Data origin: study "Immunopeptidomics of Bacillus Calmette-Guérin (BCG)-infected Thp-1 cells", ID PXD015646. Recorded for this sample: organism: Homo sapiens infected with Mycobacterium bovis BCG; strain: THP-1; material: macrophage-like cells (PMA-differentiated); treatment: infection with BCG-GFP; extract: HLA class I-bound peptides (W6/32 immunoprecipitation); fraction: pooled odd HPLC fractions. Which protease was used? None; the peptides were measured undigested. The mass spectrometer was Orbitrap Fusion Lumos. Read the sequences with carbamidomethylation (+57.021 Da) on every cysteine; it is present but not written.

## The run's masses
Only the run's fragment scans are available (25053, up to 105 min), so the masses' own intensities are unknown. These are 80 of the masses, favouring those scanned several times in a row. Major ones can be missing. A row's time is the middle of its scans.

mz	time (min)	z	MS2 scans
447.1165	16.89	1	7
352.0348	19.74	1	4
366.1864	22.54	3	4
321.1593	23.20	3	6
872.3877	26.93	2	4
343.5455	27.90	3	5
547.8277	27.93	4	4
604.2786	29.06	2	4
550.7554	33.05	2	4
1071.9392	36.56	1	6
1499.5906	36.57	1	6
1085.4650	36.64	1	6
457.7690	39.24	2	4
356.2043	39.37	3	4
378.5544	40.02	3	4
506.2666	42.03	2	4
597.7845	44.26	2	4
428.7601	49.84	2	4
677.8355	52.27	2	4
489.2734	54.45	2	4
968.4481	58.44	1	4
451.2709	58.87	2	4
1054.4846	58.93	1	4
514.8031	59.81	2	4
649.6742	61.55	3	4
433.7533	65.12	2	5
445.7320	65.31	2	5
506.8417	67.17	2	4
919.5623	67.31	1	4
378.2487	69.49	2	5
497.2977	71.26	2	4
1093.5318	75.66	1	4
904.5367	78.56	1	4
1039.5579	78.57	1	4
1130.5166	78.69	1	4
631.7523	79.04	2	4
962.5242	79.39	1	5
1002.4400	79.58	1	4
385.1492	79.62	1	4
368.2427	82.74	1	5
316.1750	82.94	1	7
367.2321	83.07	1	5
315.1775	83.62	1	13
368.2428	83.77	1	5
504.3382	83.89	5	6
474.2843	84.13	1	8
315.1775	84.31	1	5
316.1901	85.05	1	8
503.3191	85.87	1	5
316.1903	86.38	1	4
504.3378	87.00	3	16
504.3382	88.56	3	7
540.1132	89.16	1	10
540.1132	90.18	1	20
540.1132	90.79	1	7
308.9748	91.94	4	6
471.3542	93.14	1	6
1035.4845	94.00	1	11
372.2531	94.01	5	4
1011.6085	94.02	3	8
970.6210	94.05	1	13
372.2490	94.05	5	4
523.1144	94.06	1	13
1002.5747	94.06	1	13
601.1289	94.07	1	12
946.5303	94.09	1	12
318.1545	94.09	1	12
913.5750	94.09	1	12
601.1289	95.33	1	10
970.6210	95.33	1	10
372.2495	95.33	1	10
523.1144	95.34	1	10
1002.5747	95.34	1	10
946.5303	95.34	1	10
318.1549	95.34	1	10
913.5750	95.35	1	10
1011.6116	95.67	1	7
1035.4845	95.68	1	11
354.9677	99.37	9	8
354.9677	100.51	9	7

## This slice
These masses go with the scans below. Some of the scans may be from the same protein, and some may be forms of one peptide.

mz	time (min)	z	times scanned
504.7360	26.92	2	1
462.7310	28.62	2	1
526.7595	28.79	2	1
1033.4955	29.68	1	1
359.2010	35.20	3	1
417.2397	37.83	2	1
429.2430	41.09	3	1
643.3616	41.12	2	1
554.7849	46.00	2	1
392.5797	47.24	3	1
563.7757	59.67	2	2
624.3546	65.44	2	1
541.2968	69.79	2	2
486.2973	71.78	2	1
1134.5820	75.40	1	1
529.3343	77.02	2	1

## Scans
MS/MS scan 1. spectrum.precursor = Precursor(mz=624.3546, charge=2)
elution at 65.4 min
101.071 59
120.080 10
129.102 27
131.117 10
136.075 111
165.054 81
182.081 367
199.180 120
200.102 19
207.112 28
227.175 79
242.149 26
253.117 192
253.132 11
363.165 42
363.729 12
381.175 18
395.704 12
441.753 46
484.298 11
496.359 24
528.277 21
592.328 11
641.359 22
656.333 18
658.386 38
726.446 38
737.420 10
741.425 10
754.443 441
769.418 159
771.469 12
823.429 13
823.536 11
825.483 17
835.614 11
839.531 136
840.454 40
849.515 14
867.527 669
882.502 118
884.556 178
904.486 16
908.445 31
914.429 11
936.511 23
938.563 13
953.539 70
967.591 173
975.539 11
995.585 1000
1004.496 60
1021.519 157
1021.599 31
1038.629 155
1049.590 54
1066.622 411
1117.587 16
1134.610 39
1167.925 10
Plausible peptides:
  LLLREELQAY (high)
Fragment assignments:
m/z 101.071: Imm-Q
m/z 136.075: Imm-Y
m/z 182.081: y1
m/z 199.180: a2
m/z 200.102: int. QA
m/z 227.175: b2
m/z 242.149: int. LQ
m/z 253.117: y2
m/z 363.165: y3-18
m/z 381.175: y3
m/z 496.359: b4
m/z 528.277: int. LREE
m/z 726.446: a6
m/z 737.420: b6-17
m/z 754.443: b6
m/z 839.531: a7
m/z 849.515: b7-18
m/z 867.527: b7
m/z 908.445: y7
m/z 967.591: a8
m/z 995.585: b8
m/z 1004.496: y8-17
m/z 1021.519: y8
m/z 1038.629: a9
m/z 1049.590: b9-17
m/z 1066.622: b9
m/z 1117.587: y9-17
m/z 1134.610: y9

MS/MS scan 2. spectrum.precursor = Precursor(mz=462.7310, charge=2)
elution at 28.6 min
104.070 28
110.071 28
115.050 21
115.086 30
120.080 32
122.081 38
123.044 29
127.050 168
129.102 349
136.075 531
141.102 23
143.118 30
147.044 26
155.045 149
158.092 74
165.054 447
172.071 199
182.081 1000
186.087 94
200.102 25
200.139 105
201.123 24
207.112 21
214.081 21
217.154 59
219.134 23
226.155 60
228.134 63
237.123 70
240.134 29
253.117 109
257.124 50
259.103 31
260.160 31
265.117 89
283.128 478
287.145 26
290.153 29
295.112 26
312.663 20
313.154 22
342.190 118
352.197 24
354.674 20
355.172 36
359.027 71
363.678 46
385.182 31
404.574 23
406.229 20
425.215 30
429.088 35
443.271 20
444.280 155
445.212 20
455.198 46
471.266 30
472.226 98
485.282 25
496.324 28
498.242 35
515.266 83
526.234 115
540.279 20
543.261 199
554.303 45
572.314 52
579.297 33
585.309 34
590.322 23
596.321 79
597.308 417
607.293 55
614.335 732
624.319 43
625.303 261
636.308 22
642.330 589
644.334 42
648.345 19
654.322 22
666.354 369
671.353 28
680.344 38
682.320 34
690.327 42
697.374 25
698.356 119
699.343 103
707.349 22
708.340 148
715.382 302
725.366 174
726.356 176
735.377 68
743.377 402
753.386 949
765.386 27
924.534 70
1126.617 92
Plausible peptides:
  GNSGRAVTY (high)
Fragment assignments:
m/z 136.075: Imm-Y
m/z 155.045: b2-17
m/z 172.071: b2
m/z 182.081: y1
m/z 201.123: int. VT
m/z 259.103: b3
m/z 265.117: y2-18
m/z 283.128: y2
m/z 312.663: b7-18^2
m/z 313.154: b7-17^2
m/z 363.678: b8-17^2
m/z 425.215: y8-18^2
m/z 455.198: b5-17
m/z 472.226: b5
m/z 515.266: a6
m/z 526.234: b6-17
m/z 543.261: b6
m/z 614.335: a7
m/z 624.319: b7-18
m/z 625.303: b7-17
m/z 642.330: b7
m/z 648.345: y6-18
m/z 666.354: y6
m/z 715.382: a8
m/z 725.366: b8-18
m/z 726.356: b8-17
m/z 735.377: y7-18
m/z 743.377: b8
m/z 753.386: y7

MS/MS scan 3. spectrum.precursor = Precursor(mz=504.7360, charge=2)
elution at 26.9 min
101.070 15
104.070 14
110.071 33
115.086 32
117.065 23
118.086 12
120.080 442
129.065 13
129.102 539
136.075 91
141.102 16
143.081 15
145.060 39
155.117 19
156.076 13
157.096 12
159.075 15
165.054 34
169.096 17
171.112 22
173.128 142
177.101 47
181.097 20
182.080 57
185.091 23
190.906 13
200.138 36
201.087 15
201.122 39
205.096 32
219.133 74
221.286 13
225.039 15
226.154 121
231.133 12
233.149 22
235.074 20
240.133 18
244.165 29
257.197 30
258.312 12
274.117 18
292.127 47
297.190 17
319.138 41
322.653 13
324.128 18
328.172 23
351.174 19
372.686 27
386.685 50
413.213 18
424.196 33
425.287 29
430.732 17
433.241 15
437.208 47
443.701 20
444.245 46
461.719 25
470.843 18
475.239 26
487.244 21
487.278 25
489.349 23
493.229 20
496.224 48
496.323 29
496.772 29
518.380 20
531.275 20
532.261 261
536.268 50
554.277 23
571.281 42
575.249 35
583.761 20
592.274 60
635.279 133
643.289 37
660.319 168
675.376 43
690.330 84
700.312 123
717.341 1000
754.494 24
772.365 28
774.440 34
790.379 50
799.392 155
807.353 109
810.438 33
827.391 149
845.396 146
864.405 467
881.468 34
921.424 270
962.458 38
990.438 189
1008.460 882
Plausible peptides:
  SGFGQGRHY (high)
Fragment assignments:
m/z 101.070: Imm-Q
m/z 110.071: Imm-H
m/z 117.065: a2
m/z 120.080: Imm-F
m/z 136.075: Imm-Y
m/z 145.060: b2
m/z 177.101: int. GF-28
m/z 182.080: y1
m/z 205.096: int. GF
m/z 274.117: b3-18
m/z 292.127: b3
m/z 319.138: y2
m/z 424.196: y7-17^2
m/z 475.239: y3
m/z 496.224: precursor-17^2
m/z 532.261: y4
m/z 643.289: y5-17
m/z 660.319: y5
m/z 690.330: b7
m/z 700.312: y6-17
m/z 717.341: y6
m/z 799.392: a8
m/z 827.391: b8
m/z 864.405: y7
m/z 921.424: y8
m/z 1008.460: precursor

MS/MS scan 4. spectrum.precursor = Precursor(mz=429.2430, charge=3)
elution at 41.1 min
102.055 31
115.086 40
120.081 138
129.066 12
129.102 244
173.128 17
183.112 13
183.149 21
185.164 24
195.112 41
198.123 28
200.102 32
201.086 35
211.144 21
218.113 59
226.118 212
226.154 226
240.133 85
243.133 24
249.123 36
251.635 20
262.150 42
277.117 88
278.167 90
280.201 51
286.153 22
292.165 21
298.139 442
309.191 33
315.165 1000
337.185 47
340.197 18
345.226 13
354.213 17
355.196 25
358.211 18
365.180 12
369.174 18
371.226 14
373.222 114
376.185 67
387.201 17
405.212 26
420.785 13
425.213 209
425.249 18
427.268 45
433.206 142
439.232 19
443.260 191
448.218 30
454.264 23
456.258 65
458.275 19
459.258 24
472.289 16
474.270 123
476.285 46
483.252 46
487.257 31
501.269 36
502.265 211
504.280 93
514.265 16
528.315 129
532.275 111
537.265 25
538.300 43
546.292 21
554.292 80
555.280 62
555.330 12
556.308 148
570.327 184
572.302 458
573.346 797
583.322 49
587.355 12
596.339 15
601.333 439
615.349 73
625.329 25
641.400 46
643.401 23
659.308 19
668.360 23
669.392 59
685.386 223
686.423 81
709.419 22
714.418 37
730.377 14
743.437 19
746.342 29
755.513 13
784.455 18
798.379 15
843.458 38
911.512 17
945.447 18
Plausible peptides:
  PKFEVIEKPQA (high)
Fragment assignments:
m/z 102.055: Imm-E
m/z 120.081: Imm-F
m/z 198.123: int. PQ-28
m/z 200.102: y2-18
m/z 201.086: y2-17
m/z 218.113: y2
m/z 226.118: int. PQ
m/z 226.154: b2
m/z 243.133: int. IE
m/z 249.123: int. FE-28
m/z 251.635: b4^2
m/z 277.117: int. FE
m/z 292.165: b5-18^2
m/z 298.139: y3-17
m/z 315.165: y3
m/z 337.185: int. EKP-18
m/z 345.226: a3
m/z 354.213: int. KPQ
m/z 355.196: int. EKP
m/z 371.226: int. IEK
m/z 373.222: b3
m/z 376.185: int. FEV
m/z 387.201: int. KFE-18
m/z 405.212: int. KFE
m/z 425.249: y4-18
m/z 443.260: y4
m/z 474.270: a4
m/z 483.252: int. EKPQ
m/z 502.265: b4
m/z 504.280: int. KFEV
m/z 554.292: y5-18
m/z 555.280: y5-17
m/z 572.302: y5
m/z 583.322: b5-18
m/z 601.333: b5
m/z 668.360: y6-17
m/z 685.386: y6
m/z 686.423: a6
m/z 714.418: b6
m/z 784.455: y7
m/z 843.458: b7

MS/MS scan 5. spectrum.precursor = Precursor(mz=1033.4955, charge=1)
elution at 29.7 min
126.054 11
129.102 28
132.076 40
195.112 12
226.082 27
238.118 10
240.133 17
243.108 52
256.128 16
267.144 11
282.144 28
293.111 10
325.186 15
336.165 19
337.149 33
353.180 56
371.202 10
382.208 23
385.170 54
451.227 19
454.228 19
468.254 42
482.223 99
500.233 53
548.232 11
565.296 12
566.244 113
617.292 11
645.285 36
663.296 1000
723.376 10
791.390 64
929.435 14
Plausible peptides:
  NQKPPSAEY (high)
Fragment assignments:
m/z 195.112: int. PP
m/z 238.118: int. PSA-18
m/z 243.108: b2
m/z 256.128: int. PSA
m/z 282.144: int. PPS
m/z 293.111: y2-18
m/z 353.180: int. PPSA
m/z 371.202: b3
m/z 385.170: int. PSAE
m/z 451.227: b4-17
m/z 468.254: b4
m/z 482.223: int. PPSAE
m/z 548.232: y5-18
m/z 566.244: y5
m/z 645.285: y6-18
m/z 663.296: y6
m/z 723.376: b7
m/z 791.390: y7

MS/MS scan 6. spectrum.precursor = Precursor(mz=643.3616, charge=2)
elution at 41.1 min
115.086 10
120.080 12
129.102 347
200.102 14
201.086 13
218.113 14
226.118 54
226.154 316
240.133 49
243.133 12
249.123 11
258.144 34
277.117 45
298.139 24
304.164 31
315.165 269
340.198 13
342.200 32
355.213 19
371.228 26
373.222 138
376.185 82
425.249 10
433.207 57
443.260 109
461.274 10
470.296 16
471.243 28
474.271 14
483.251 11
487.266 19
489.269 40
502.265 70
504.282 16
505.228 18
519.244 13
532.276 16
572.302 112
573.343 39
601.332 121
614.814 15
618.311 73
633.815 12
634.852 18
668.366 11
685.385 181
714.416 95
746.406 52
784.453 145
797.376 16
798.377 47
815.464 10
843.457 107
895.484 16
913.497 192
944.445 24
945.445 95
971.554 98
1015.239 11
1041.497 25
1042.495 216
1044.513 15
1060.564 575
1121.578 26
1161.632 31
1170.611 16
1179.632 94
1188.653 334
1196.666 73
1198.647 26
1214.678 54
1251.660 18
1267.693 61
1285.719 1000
Same neutral mass as scan 4, in a different charge state and at about the same time. The peaks in common include scan 4's b6, b7, y2, y3, y4, y5, y6 and y7.
Plausible peptides:
  PKFEVIEKPQA (high)
Fragment assignments:
m/z 120.080: Imm-F
m/z 200.102: y2-18
m/z 201.086: y2-17
m/z 218.113: y2
m/z 226.118: int. PQ
m/z 226.154: b2
m/z 240.133: int. EK-18
m/z 243.133: int. IE
m/z 249.123: int. FE-28
m/z 258.144: int. EK
m/z 277.117: int. FE
m/z 298.139: y3-17
m/z 315.165: y3
m/z 342.200: int. EVI
m/z 355.213: b3-18
m/z 371.228: int. IEK
m/z 373.222: b3
m/z 376.185: int. FEV
m/z 425.249: y4-18
m/z 443.260: y4
m/z 470.296: int. VIEK
m/z 471.243: int. EVIE
m/z 474.271: a4
m/z 483.251: int. EKPQ
m/z 489.269: int. FEVI
m/z 502.265: b4
m/z 504.282: int. KFEV
m/z 572.302: y5
m/z 601.332: b5
m/z 634.852: precursor-17^2
m/z 685.385: y6
m/z 714.416: b6
m/z 784.453: y7
m/z 815.464: a7
m/z 843.457: b7
m/z 895.484: y8-18
m/z 913.497: y8
m/z 971.554: b8
m/z 1060.564: y9
m/z 1179.632: b10-17
m/z 1188.653: y10
m/z 1196.666: b10
m/z 1285.719: precursor

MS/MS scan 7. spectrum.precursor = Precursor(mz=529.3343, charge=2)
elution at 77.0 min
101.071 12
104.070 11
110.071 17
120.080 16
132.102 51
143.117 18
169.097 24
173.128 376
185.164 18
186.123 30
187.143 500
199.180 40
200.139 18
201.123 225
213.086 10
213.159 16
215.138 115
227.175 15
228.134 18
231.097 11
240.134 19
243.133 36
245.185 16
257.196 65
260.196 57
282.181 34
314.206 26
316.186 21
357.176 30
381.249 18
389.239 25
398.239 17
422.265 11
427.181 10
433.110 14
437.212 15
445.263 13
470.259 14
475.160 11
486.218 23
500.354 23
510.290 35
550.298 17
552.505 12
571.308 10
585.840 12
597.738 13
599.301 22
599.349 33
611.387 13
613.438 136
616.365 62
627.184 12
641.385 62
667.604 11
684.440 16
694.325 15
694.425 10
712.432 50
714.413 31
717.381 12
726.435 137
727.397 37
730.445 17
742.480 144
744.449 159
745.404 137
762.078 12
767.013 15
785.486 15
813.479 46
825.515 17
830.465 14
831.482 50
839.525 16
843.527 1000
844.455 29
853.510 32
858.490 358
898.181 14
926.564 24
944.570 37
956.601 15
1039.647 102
Plausible peptides:
  TLTELRVLL (high)
Fragment assignments:
m/z 132.102: y1
m/z 185.164: int. VL-28
m/z 187.143: a2
m/z 213.086: int. TE-18
m/z 213.159: int. VL
m/z 215.138: b2
m/z 227.175: y2-18
m/z 231.097: int. TE
m/z 243.133: int. EL
m/z 245.185: y2
m/z 316.186: b3
m/z 398.239: b7-18^2
m/z 422.265: y7^2
m/z 500.354: y4
m/z 613.438: y5
m/z 714.413: b6
m/z 742.480: y6
m/z 785.486: a7
m/z 813.479: b7
m/z 825.515: y7-18
m/z 843.527: y7
m/z 926.564: b8

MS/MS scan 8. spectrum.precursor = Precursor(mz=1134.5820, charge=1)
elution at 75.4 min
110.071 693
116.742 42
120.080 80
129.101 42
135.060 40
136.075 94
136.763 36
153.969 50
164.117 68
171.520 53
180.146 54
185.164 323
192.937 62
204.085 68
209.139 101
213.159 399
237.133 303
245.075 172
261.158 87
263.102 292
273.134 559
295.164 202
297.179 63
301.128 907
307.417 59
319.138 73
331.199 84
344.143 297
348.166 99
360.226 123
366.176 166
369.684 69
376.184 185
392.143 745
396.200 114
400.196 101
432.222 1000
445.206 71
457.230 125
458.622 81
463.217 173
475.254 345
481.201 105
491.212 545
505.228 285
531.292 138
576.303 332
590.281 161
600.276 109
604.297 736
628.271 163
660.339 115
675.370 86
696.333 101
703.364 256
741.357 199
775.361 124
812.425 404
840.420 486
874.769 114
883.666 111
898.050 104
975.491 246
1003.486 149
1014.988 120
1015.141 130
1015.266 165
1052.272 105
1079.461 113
Plausible peptides:
  VIFDEVHYL (low)
  VIFDEVHYI (low)
The I/L forms fit the peaks equally well.
Fragment assignments (best match):
m/z 110.071: Imm-H
m/z 120.080: Imm-F
m/z 136.075: Imm-Y
m/z 185.164: a2
m/z 213.159: b2
m/z 295.164: y2
m/z 344.143: int. DEV
m/z 348.166: int. EVH-18
m/z 360.226: b3
m/z 366.176: int. EVH
m/z 376.184: int. IFD
m/z 392.143: int. FDE
m/z 400.196: int. VHY
m/z 432.222: y3
m/z 475.254: b4
m/z 481.201: int. DEVH
m/z 491.212: int. FDEV
m/z 505.228: int. IFDE
m/z 531.292: y4
m/z 576.303: a5
m/z 604.297: b5
m/z 660.339: y5
m/z 675.370: a6
m/z 703.364: b6
m/z 775.361: y6
m/z 812.425: a7
m/z 840.420: b7
m/z 975.491: a8
m/z 1003.486: b8

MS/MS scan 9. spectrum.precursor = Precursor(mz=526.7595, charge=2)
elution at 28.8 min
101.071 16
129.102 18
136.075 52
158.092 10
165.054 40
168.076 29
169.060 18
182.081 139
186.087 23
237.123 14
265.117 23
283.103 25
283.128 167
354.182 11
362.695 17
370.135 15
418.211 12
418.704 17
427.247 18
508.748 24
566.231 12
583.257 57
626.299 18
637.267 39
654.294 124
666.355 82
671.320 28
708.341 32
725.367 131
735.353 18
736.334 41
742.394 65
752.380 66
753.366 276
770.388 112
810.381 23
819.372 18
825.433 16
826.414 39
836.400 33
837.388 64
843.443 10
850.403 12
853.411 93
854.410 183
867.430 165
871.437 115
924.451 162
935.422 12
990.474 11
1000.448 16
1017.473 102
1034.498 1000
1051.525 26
Relative to scan 2, this peptide measures about 128.06 Da heavier. The peaks in common include that scan's y1, y2 and y6. Moved by the same mass: scan 2's b6 to 671.320 (b7 here), b7 to 770.388 (b8 here), b8 to 871.437 (b9 here).
Plausible peptides:
  QGNSGRAVTY (high)
Fragment assignments:
m/z 101.071: a1
m/z 136.075: Imm-Y
m/z 158.092: a2
m/z 168.076: b2-18
m/z 169.060: b2-17
m/z 182.081: y1
m/z 186.087: b2
m/z 265.117: y2-18
m/z 283.103: b3-17
m/z 283.128: y2
m/z 370.135: b4-17
m/z 583.257: b6-17
m/z 654.294: b7-17
m/z 666.355: y6
m/z 671.320: b7
m/z 742.394: a8
m/z 752.380: b8-18
m/z 753.366: b8-17
m/z 770.388: b8
m/z 843.443: a9
m/z 850.403: y8-17
m/z 854.410: b9-17
m/z 867.430: y8
m/z 871.437: b9
m/z 924.451: y9

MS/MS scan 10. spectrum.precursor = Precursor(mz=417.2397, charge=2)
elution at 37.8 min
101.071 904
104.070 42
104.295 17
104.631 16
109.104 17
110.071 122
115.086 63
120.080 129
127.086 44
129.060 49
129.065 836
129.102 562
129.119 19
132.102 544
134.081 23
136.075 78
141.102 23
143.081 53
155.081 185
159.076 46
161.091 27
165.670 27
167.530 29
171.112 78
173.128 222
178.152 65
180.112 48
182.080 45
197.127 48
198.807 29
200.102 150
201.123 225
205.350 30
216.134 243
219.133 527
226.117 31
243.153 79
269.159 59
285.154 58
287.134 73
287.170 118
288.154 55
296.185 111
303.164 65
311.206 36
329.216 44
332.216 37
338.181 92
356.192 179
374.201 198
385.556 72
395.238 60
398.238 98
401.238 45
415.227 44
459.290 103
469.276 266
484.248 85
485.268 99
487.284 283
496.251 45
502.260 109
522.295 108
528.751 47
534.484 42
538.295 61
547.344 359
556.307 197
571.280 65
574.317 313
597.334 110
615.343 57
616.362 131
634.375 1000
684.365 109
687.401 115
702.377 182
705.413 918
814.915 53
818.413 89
Plausible peptides:
  GAASKSLSL (high)
Fragment assignments:
m/z 101.071: a2
m/z 115.086: int. AA-28
m/z 129.065: b2
m/z 132.102: y1
m/z 143.081: int. AA
m/z 159.076: int. AS
m/z 200.102: b3
m/z 201.123: y2-18
m/z 216.134: int. SK
m/z 219.133: y2
m/z 269.159: int. ASK-18
m/z 285.154: int. SKS-18
m/z 287.134: b4
m/z 287.170: int. ASK
m/z 288.154: int. SLS
m/z 303.164: int. SKS
m/z 311.206: int. KSL-18
m/z 329.216: int. KSL
m/z 332.216: y3
m/z 374.201: int. ASKS
m/z 401.238: y4-18
m/z 415.227: b5
m/z 484.248: b6-18
m/z 502.260: b6
m/z 547.344: y5
m/z 597.334: b7-18
m/z 615.343: b7
m/z 616.362: y6-18
m/z 634.375: y6
m/z 684.365: b8-18
m/z 687.401: y7-18
m/z 702.377: b8
m/z 705.413: y7

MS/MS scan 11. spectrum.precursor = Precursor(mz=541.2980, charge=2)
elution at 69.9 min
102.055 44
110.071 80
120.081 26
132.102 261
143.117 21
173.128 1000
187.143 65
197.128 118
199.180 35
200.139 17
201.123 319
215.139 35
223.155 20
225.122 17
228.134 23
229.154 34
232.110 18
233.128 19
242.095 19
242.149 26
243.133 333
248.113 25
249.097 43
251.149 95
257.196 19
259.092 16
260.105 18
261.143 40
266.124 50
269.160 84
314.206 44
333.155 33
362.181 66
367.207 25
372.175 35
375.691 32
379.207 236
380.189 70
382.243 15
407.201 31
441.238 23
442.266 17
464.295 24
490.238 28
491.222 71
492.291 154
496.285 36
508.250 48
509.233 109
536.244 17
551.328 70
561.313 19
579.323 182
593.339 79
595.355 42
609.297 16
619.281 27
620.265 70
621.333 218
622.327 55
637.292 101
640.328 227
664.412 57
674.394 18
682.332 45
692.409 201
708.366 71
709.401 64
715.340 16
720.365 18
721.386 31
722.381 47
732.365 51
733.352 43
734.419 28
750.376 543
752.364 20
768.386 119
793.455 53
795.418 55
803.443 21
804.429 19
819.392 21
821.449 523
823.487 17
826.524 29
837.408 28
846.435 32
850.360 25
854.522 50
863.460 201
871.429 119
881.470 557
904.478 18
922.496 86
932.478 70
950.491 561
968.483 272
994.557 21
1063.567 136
Plausible peptides:
  SLIQHLEEI (high)
Fragment assignments:
m/z 102.055: Imm-E
m/z 110.071: Imm-H
m/z 132.102: y1
m/z 173.128: a2
m/z 201.123: b2
m/z 223.155: int. HL-28
m/z 242.149: int. IQ
m/z 243.133: y2-18
m/z 251.149: int. HL
m/z 259.092: int. EE
m/z 261.143: y2
m/z 266.124: int. QH
m/z 314.206: b3
m/z 362.181: int. HLE-18
m/z 372.175: y3-18
m/z 375.691: y6-18^2
m/z 379.207: int. IQH
m/z 380.189: int. HLE
m/z 441.238: y7^2
m/z 442.266: b4
m/z 492.291: int. LIQH
m/z 508.250: int. QHLE
m/z 509.233: int. HLEE
m/z 551.328: a5
m/z 561.313: b5-18
m/z 579.323: b5
m/z 640.328: y5
m/z 664.412: a6
m/z 674.394: b6-18
m/z 692.409: b6
m/z 750.376: y6-18
m/z 768.386: y6
m/z 793.455: a7
m/z 803.443: b7-18
m/z 804.429: b7-17
m/z 821.449: b7
m/z 863.460: y7-18
m/z 881.470: y7
m/z 922.496: a8
m/z 932.478: b8-18
m/z 950.491: b8
m/z 994.557: y8

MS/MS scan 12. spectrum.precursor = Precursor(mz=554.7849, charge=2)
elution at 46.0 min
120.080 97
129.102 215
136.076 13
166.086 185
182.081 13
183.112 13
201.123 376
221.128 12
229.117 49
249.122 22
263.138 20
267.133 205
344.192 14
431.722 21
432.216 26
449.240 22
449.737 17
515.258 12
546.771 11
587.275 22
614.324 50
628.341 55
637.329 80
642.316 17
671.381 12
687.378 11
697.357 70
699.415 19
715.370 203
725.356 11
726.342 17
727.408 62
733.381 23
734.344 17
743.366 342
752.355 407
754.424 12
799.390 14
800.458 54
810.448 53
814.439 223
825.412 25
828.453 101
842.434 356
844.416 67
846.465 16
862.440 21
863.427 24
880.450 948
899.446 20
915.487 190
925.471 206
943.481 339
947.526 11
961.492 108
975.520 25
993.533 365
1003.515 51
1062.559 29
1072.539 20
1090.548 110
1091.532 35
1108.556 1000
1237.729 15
Plausible peptides:
  DLKDRDVTF (high)
Fragment assignments:
m/z 120.080: Imm-F
m/z 166.086: y1
m/z 201.123: a2
m/z 229.117: b2
m/z 249.122: y2-18
m/z 267.133: y2
m/z 431.722: y7-18^2
m/z 432.216: y7-17^2
m/z 515.258: int. KDRD
m/z 628.341: b5
m/z 637.329: y5
m/z 715.370: a6
m/z 725.356: b6-18
m/z 726.342: b6-17
m/z 734.344: y6-18
m/z 743.366: b6
m/z 752.355: y6
m/z 814.439: a7
m/z 825.412: b7-17
m/z 842.434: b7
m/z 862.440: y7-18
m/z 863.427: y7-17
m/z 880.450: y7
m/z 915.487: a8
m/z 925.471: b8-18
m/z 943.481: b8
m/z 975.520: y8-18
m/z 993.533: y8
m/z 1108.556: precursor

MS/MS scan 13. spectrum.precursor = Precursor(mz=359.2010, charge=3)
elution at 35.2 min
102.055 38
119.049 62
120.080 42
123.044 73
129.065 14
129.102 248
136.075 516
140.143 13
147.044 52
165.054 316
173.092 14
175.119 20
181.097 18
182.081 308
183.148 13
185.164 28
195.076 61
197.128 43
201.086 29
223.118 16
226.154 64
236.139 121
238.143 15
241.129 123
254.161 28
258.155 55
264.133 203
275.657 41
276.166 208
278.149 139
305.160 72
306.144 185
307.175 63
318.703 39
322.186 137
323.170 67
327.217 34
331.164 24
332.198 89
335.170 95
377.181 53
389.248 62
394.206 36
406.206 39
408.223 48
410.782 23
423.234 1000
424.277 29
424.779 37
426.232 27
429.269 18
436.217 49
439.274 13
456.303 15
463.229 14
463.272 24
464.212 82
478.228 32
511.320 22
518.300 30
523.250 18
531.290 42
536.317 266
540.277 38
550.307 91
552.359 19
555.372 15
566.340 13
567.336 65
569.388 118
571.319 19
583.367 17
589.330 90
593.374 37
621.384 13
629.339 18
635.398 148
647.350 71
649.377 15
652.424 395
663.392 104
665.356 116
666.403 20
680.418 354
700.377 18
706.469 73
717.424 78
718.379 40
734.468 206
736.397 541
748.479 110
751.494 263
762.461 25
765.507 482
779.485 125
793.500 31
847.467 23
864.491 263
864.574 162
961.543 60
Plausible peptides:
  NPKAEITRF (high)
Fragment assignments:
m/z 102.055: Imm-E
m/z 120.080: Imm-F
m/z 195.076: b2-17
m/z 305.160: y2-17
m/z 322.186: y2
m/z 323.170: b3-17
m/z 394.206: b4-17
m/z 406.206: y3-17
m/z 423.234: y3
m/z 426.232: int. PKAE
m/z 523.250: b5-17
m/z 536.317: y4
m/z 540.277: b5
m/z 647.350: y5-18
m/z 665.356: y5
m/z 718.379: y6-18
m/z 736.397: y6
m/z 847.467: y7-17
m/z 864.491: y7
m/z 961.543: y8

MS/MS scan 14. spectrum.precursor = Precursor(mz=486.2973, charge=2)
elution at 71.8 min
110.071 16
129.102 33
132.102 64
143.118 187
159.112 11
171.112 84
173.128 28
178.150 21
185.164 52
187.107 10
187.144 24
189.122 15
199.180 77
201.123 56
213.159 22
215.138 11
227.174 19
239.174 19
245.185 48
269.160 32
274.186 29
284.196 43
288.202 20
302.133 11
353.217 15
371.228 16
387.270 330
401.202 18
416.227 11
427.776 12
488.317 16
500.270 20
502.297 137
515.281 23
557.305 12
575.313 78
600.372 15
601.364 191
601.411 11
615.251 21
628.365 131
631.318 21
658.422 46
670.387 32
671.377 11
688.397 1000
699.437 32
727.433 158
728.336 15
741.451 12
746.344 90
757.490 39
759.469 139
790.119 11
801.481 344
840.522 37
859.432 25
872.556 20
Plausible peptides:
  GLISVDVRI (high)
Fragment assignments:
m/z 132.102: y1
m/z 143.118: a2
m/z 159.112: int. SV-28
m/z 171.112: b2
m/z 173.128: int. IS-28
m/z 187.107: int. SV
m/z 199.180: int. LI-28
m/z 201.123: int. IS
m/z 227.174: int. LI
m/z 284.196: b3
m/z 288.202: y2
m/z 302.133: int. SVD
m/z 353.217: b4-18
m/z 371.228: b4
m/z 387.270: y3
m/z 401.202: int. SVDV
m/z 502.297: y4
m/z 601.364: y5
m/z 670.387: y6-18
m/z 688.397: y6
m/z 801.481: y7

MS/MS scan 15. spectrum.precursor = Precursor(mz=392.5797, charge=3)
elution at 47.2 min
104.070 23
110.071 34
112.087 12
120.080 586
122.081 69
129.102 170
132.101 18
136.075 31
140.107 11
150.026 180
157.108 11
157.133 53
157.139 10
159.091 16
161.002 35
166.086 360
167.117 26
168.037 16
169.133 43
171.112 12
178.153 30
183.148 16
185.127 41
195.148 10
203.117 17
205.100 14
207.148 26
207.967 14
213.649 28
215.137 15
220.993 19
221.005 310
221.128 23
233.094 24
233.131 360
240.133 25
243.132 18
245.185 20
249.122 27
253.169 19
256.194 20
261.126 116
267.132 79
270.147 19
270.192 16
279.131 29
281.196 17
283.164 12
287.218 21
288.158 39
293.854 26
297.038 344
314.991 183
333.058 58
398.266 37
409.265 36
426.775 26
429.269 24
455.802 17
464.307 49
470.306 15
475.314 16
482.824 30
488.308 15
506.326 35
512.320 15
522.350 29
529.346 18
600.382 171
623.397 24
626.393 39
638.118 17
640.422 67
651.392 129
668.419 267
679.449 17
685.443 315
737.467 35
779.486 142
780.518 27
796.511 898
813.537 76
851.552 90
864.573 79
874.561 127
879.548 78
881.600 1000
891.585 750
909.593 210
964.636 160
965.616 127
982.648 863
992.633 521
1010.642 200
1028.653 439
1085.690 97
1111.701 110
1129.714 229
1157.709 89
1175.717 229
Plausible peptides:
  RIRLEKLTF (fairly high)
Fragment assignments:
m/z 112.087: Imm-R-17
m/z 120.080: Imm-F
m/z 166.086: y1
m/z 213.649: b3^2
m/z 249.122: y2-18
m/z 267.132: y2
m/z 270.192: b2
m/z 409.265: b3-17
m/z 512.320: int. IRLE
m/z 522.350: b4-17
m/z 640.422: a5
m/z 651.392: b5-17
m/z 668.419: b5
m/z 779.486: b6-17
m/z 796.511: b6
m/z 881.600: a7
m/z 891.585: b7-18
m/z 909.593: b7
m/z 982.648: a8
m/z 992.633: b8-18
m/z 1010.642: b8
m/z 1175.717: precursor

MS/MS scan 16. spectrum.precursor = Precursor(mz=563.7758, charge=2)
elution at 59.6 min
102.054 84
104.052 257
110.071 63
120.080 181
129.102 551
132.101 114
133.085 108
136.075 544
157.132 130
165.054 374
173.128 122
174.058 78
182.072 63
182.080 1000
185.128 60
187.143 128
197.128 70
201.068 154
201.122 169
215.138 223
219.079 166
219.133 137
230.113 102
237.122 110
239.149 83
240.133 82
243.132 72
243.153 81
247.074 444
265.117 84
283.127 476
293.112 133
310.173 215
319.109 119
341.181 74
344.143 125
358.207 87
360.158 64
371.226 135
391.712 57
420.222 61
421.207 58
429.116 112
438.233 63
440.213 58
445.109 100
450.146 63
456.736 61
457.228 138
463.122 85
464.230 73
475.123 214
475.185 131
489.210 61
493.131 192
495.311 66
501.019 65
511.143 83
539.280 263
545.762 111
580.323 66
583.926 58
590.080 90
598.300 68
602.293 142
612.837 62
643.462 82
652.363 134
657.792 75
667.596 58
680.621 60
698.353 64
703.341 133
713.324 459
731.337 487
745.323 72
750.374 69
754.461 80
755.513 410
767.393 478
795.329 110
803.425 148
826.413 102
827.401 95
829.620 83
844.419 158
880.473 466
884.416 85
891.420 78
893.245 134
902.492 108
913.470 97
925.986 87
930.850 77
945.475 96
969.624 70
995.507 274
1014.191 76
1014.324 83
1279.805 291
Plausible peptides:
  MDIDITQKY (high)
Fragment assignments:
m/z 104.052: Imm-M
m/z 136.075: Imm-Y
m/z 182.080: y1
m/z 219.079: a2
m/z 247.074: b2
m/z 310.173: y2
m/z 344.143: int. DID
m/z 358.207: int. TQK
m/z 360.158: b3
m/z 420.222: y3-18
m/z 421.207: y3-17
m/z 438.233: y3
m/z 457.228: int. DIDI
m/z 464.230: b8-18^2
m/z 475.185: b4
m/z 539.280: y4
m/z 652.363: y5
m/z 767.393: y6
m/z 880.473: y7
m/z 945.475: b8
m/z 995.507: y8

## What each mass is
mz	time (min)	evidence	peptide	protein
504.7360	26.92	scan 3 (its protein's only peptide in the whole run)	SGFGQGRHY	FAM98A (rests on one peptide)
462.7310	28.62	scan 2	GNSGRAVTY	PLAUR
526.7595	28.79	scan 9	QGNSGRAVTY	PLAUR
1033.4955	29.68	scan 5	NQKPPSAEY	MACF1
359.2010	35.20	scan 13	NPKAEITRF	WBP11
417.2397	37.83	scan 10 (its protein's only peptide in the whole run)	GAASKSLSL	MARF1 (rests on one peptide)
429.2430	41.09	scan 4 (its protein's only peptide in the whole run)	PKFEVIEKPQA	ATP5PF (rests on one peptide)
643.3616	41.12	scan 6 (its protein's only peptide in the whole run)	PKFEVIEKPQA	ATP5PF (rests on one peptide)
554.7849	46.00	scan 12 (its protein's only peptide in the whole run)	DLKDRDVTF	MANF (rests on one peptide)
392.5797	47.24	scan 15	RIRLEKLTF	IBTK
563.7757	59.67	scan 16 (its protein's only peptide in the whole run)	MDIDITQKY	WDR62 (rests on one peptide)
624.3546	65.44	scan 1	LLLREELQAY	ESPL1
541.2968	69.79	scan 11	SLIQHLEEI	DDX60L
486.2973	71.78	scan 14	GLISVDVRI	GTF3C1
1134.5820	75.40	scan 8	VIFDEVHYL (I or L uncertain)	DDX60L (or a close relative)
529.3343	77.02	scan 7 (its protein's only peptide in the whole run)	TLTELRVLL	KDM5D (rests on one peptide)

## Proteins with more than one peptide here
- Scans 2 and 9: 2 peptides of Urokinase plasminogen activator surface receptor (PLAUR, Q03405, Homo sapiens). These scans cover residues 100-109 of its 335 residues.
- Scans 8 and 11: 2 peptides of Probable ATP-dependent RNA helicase DDX60-like (DDX60L, Q5H9U9, Homo sapiens). These scans cover residues 213-221 and 866-874 of its 1706 residues. 1 of the peptides could also come from a close relative.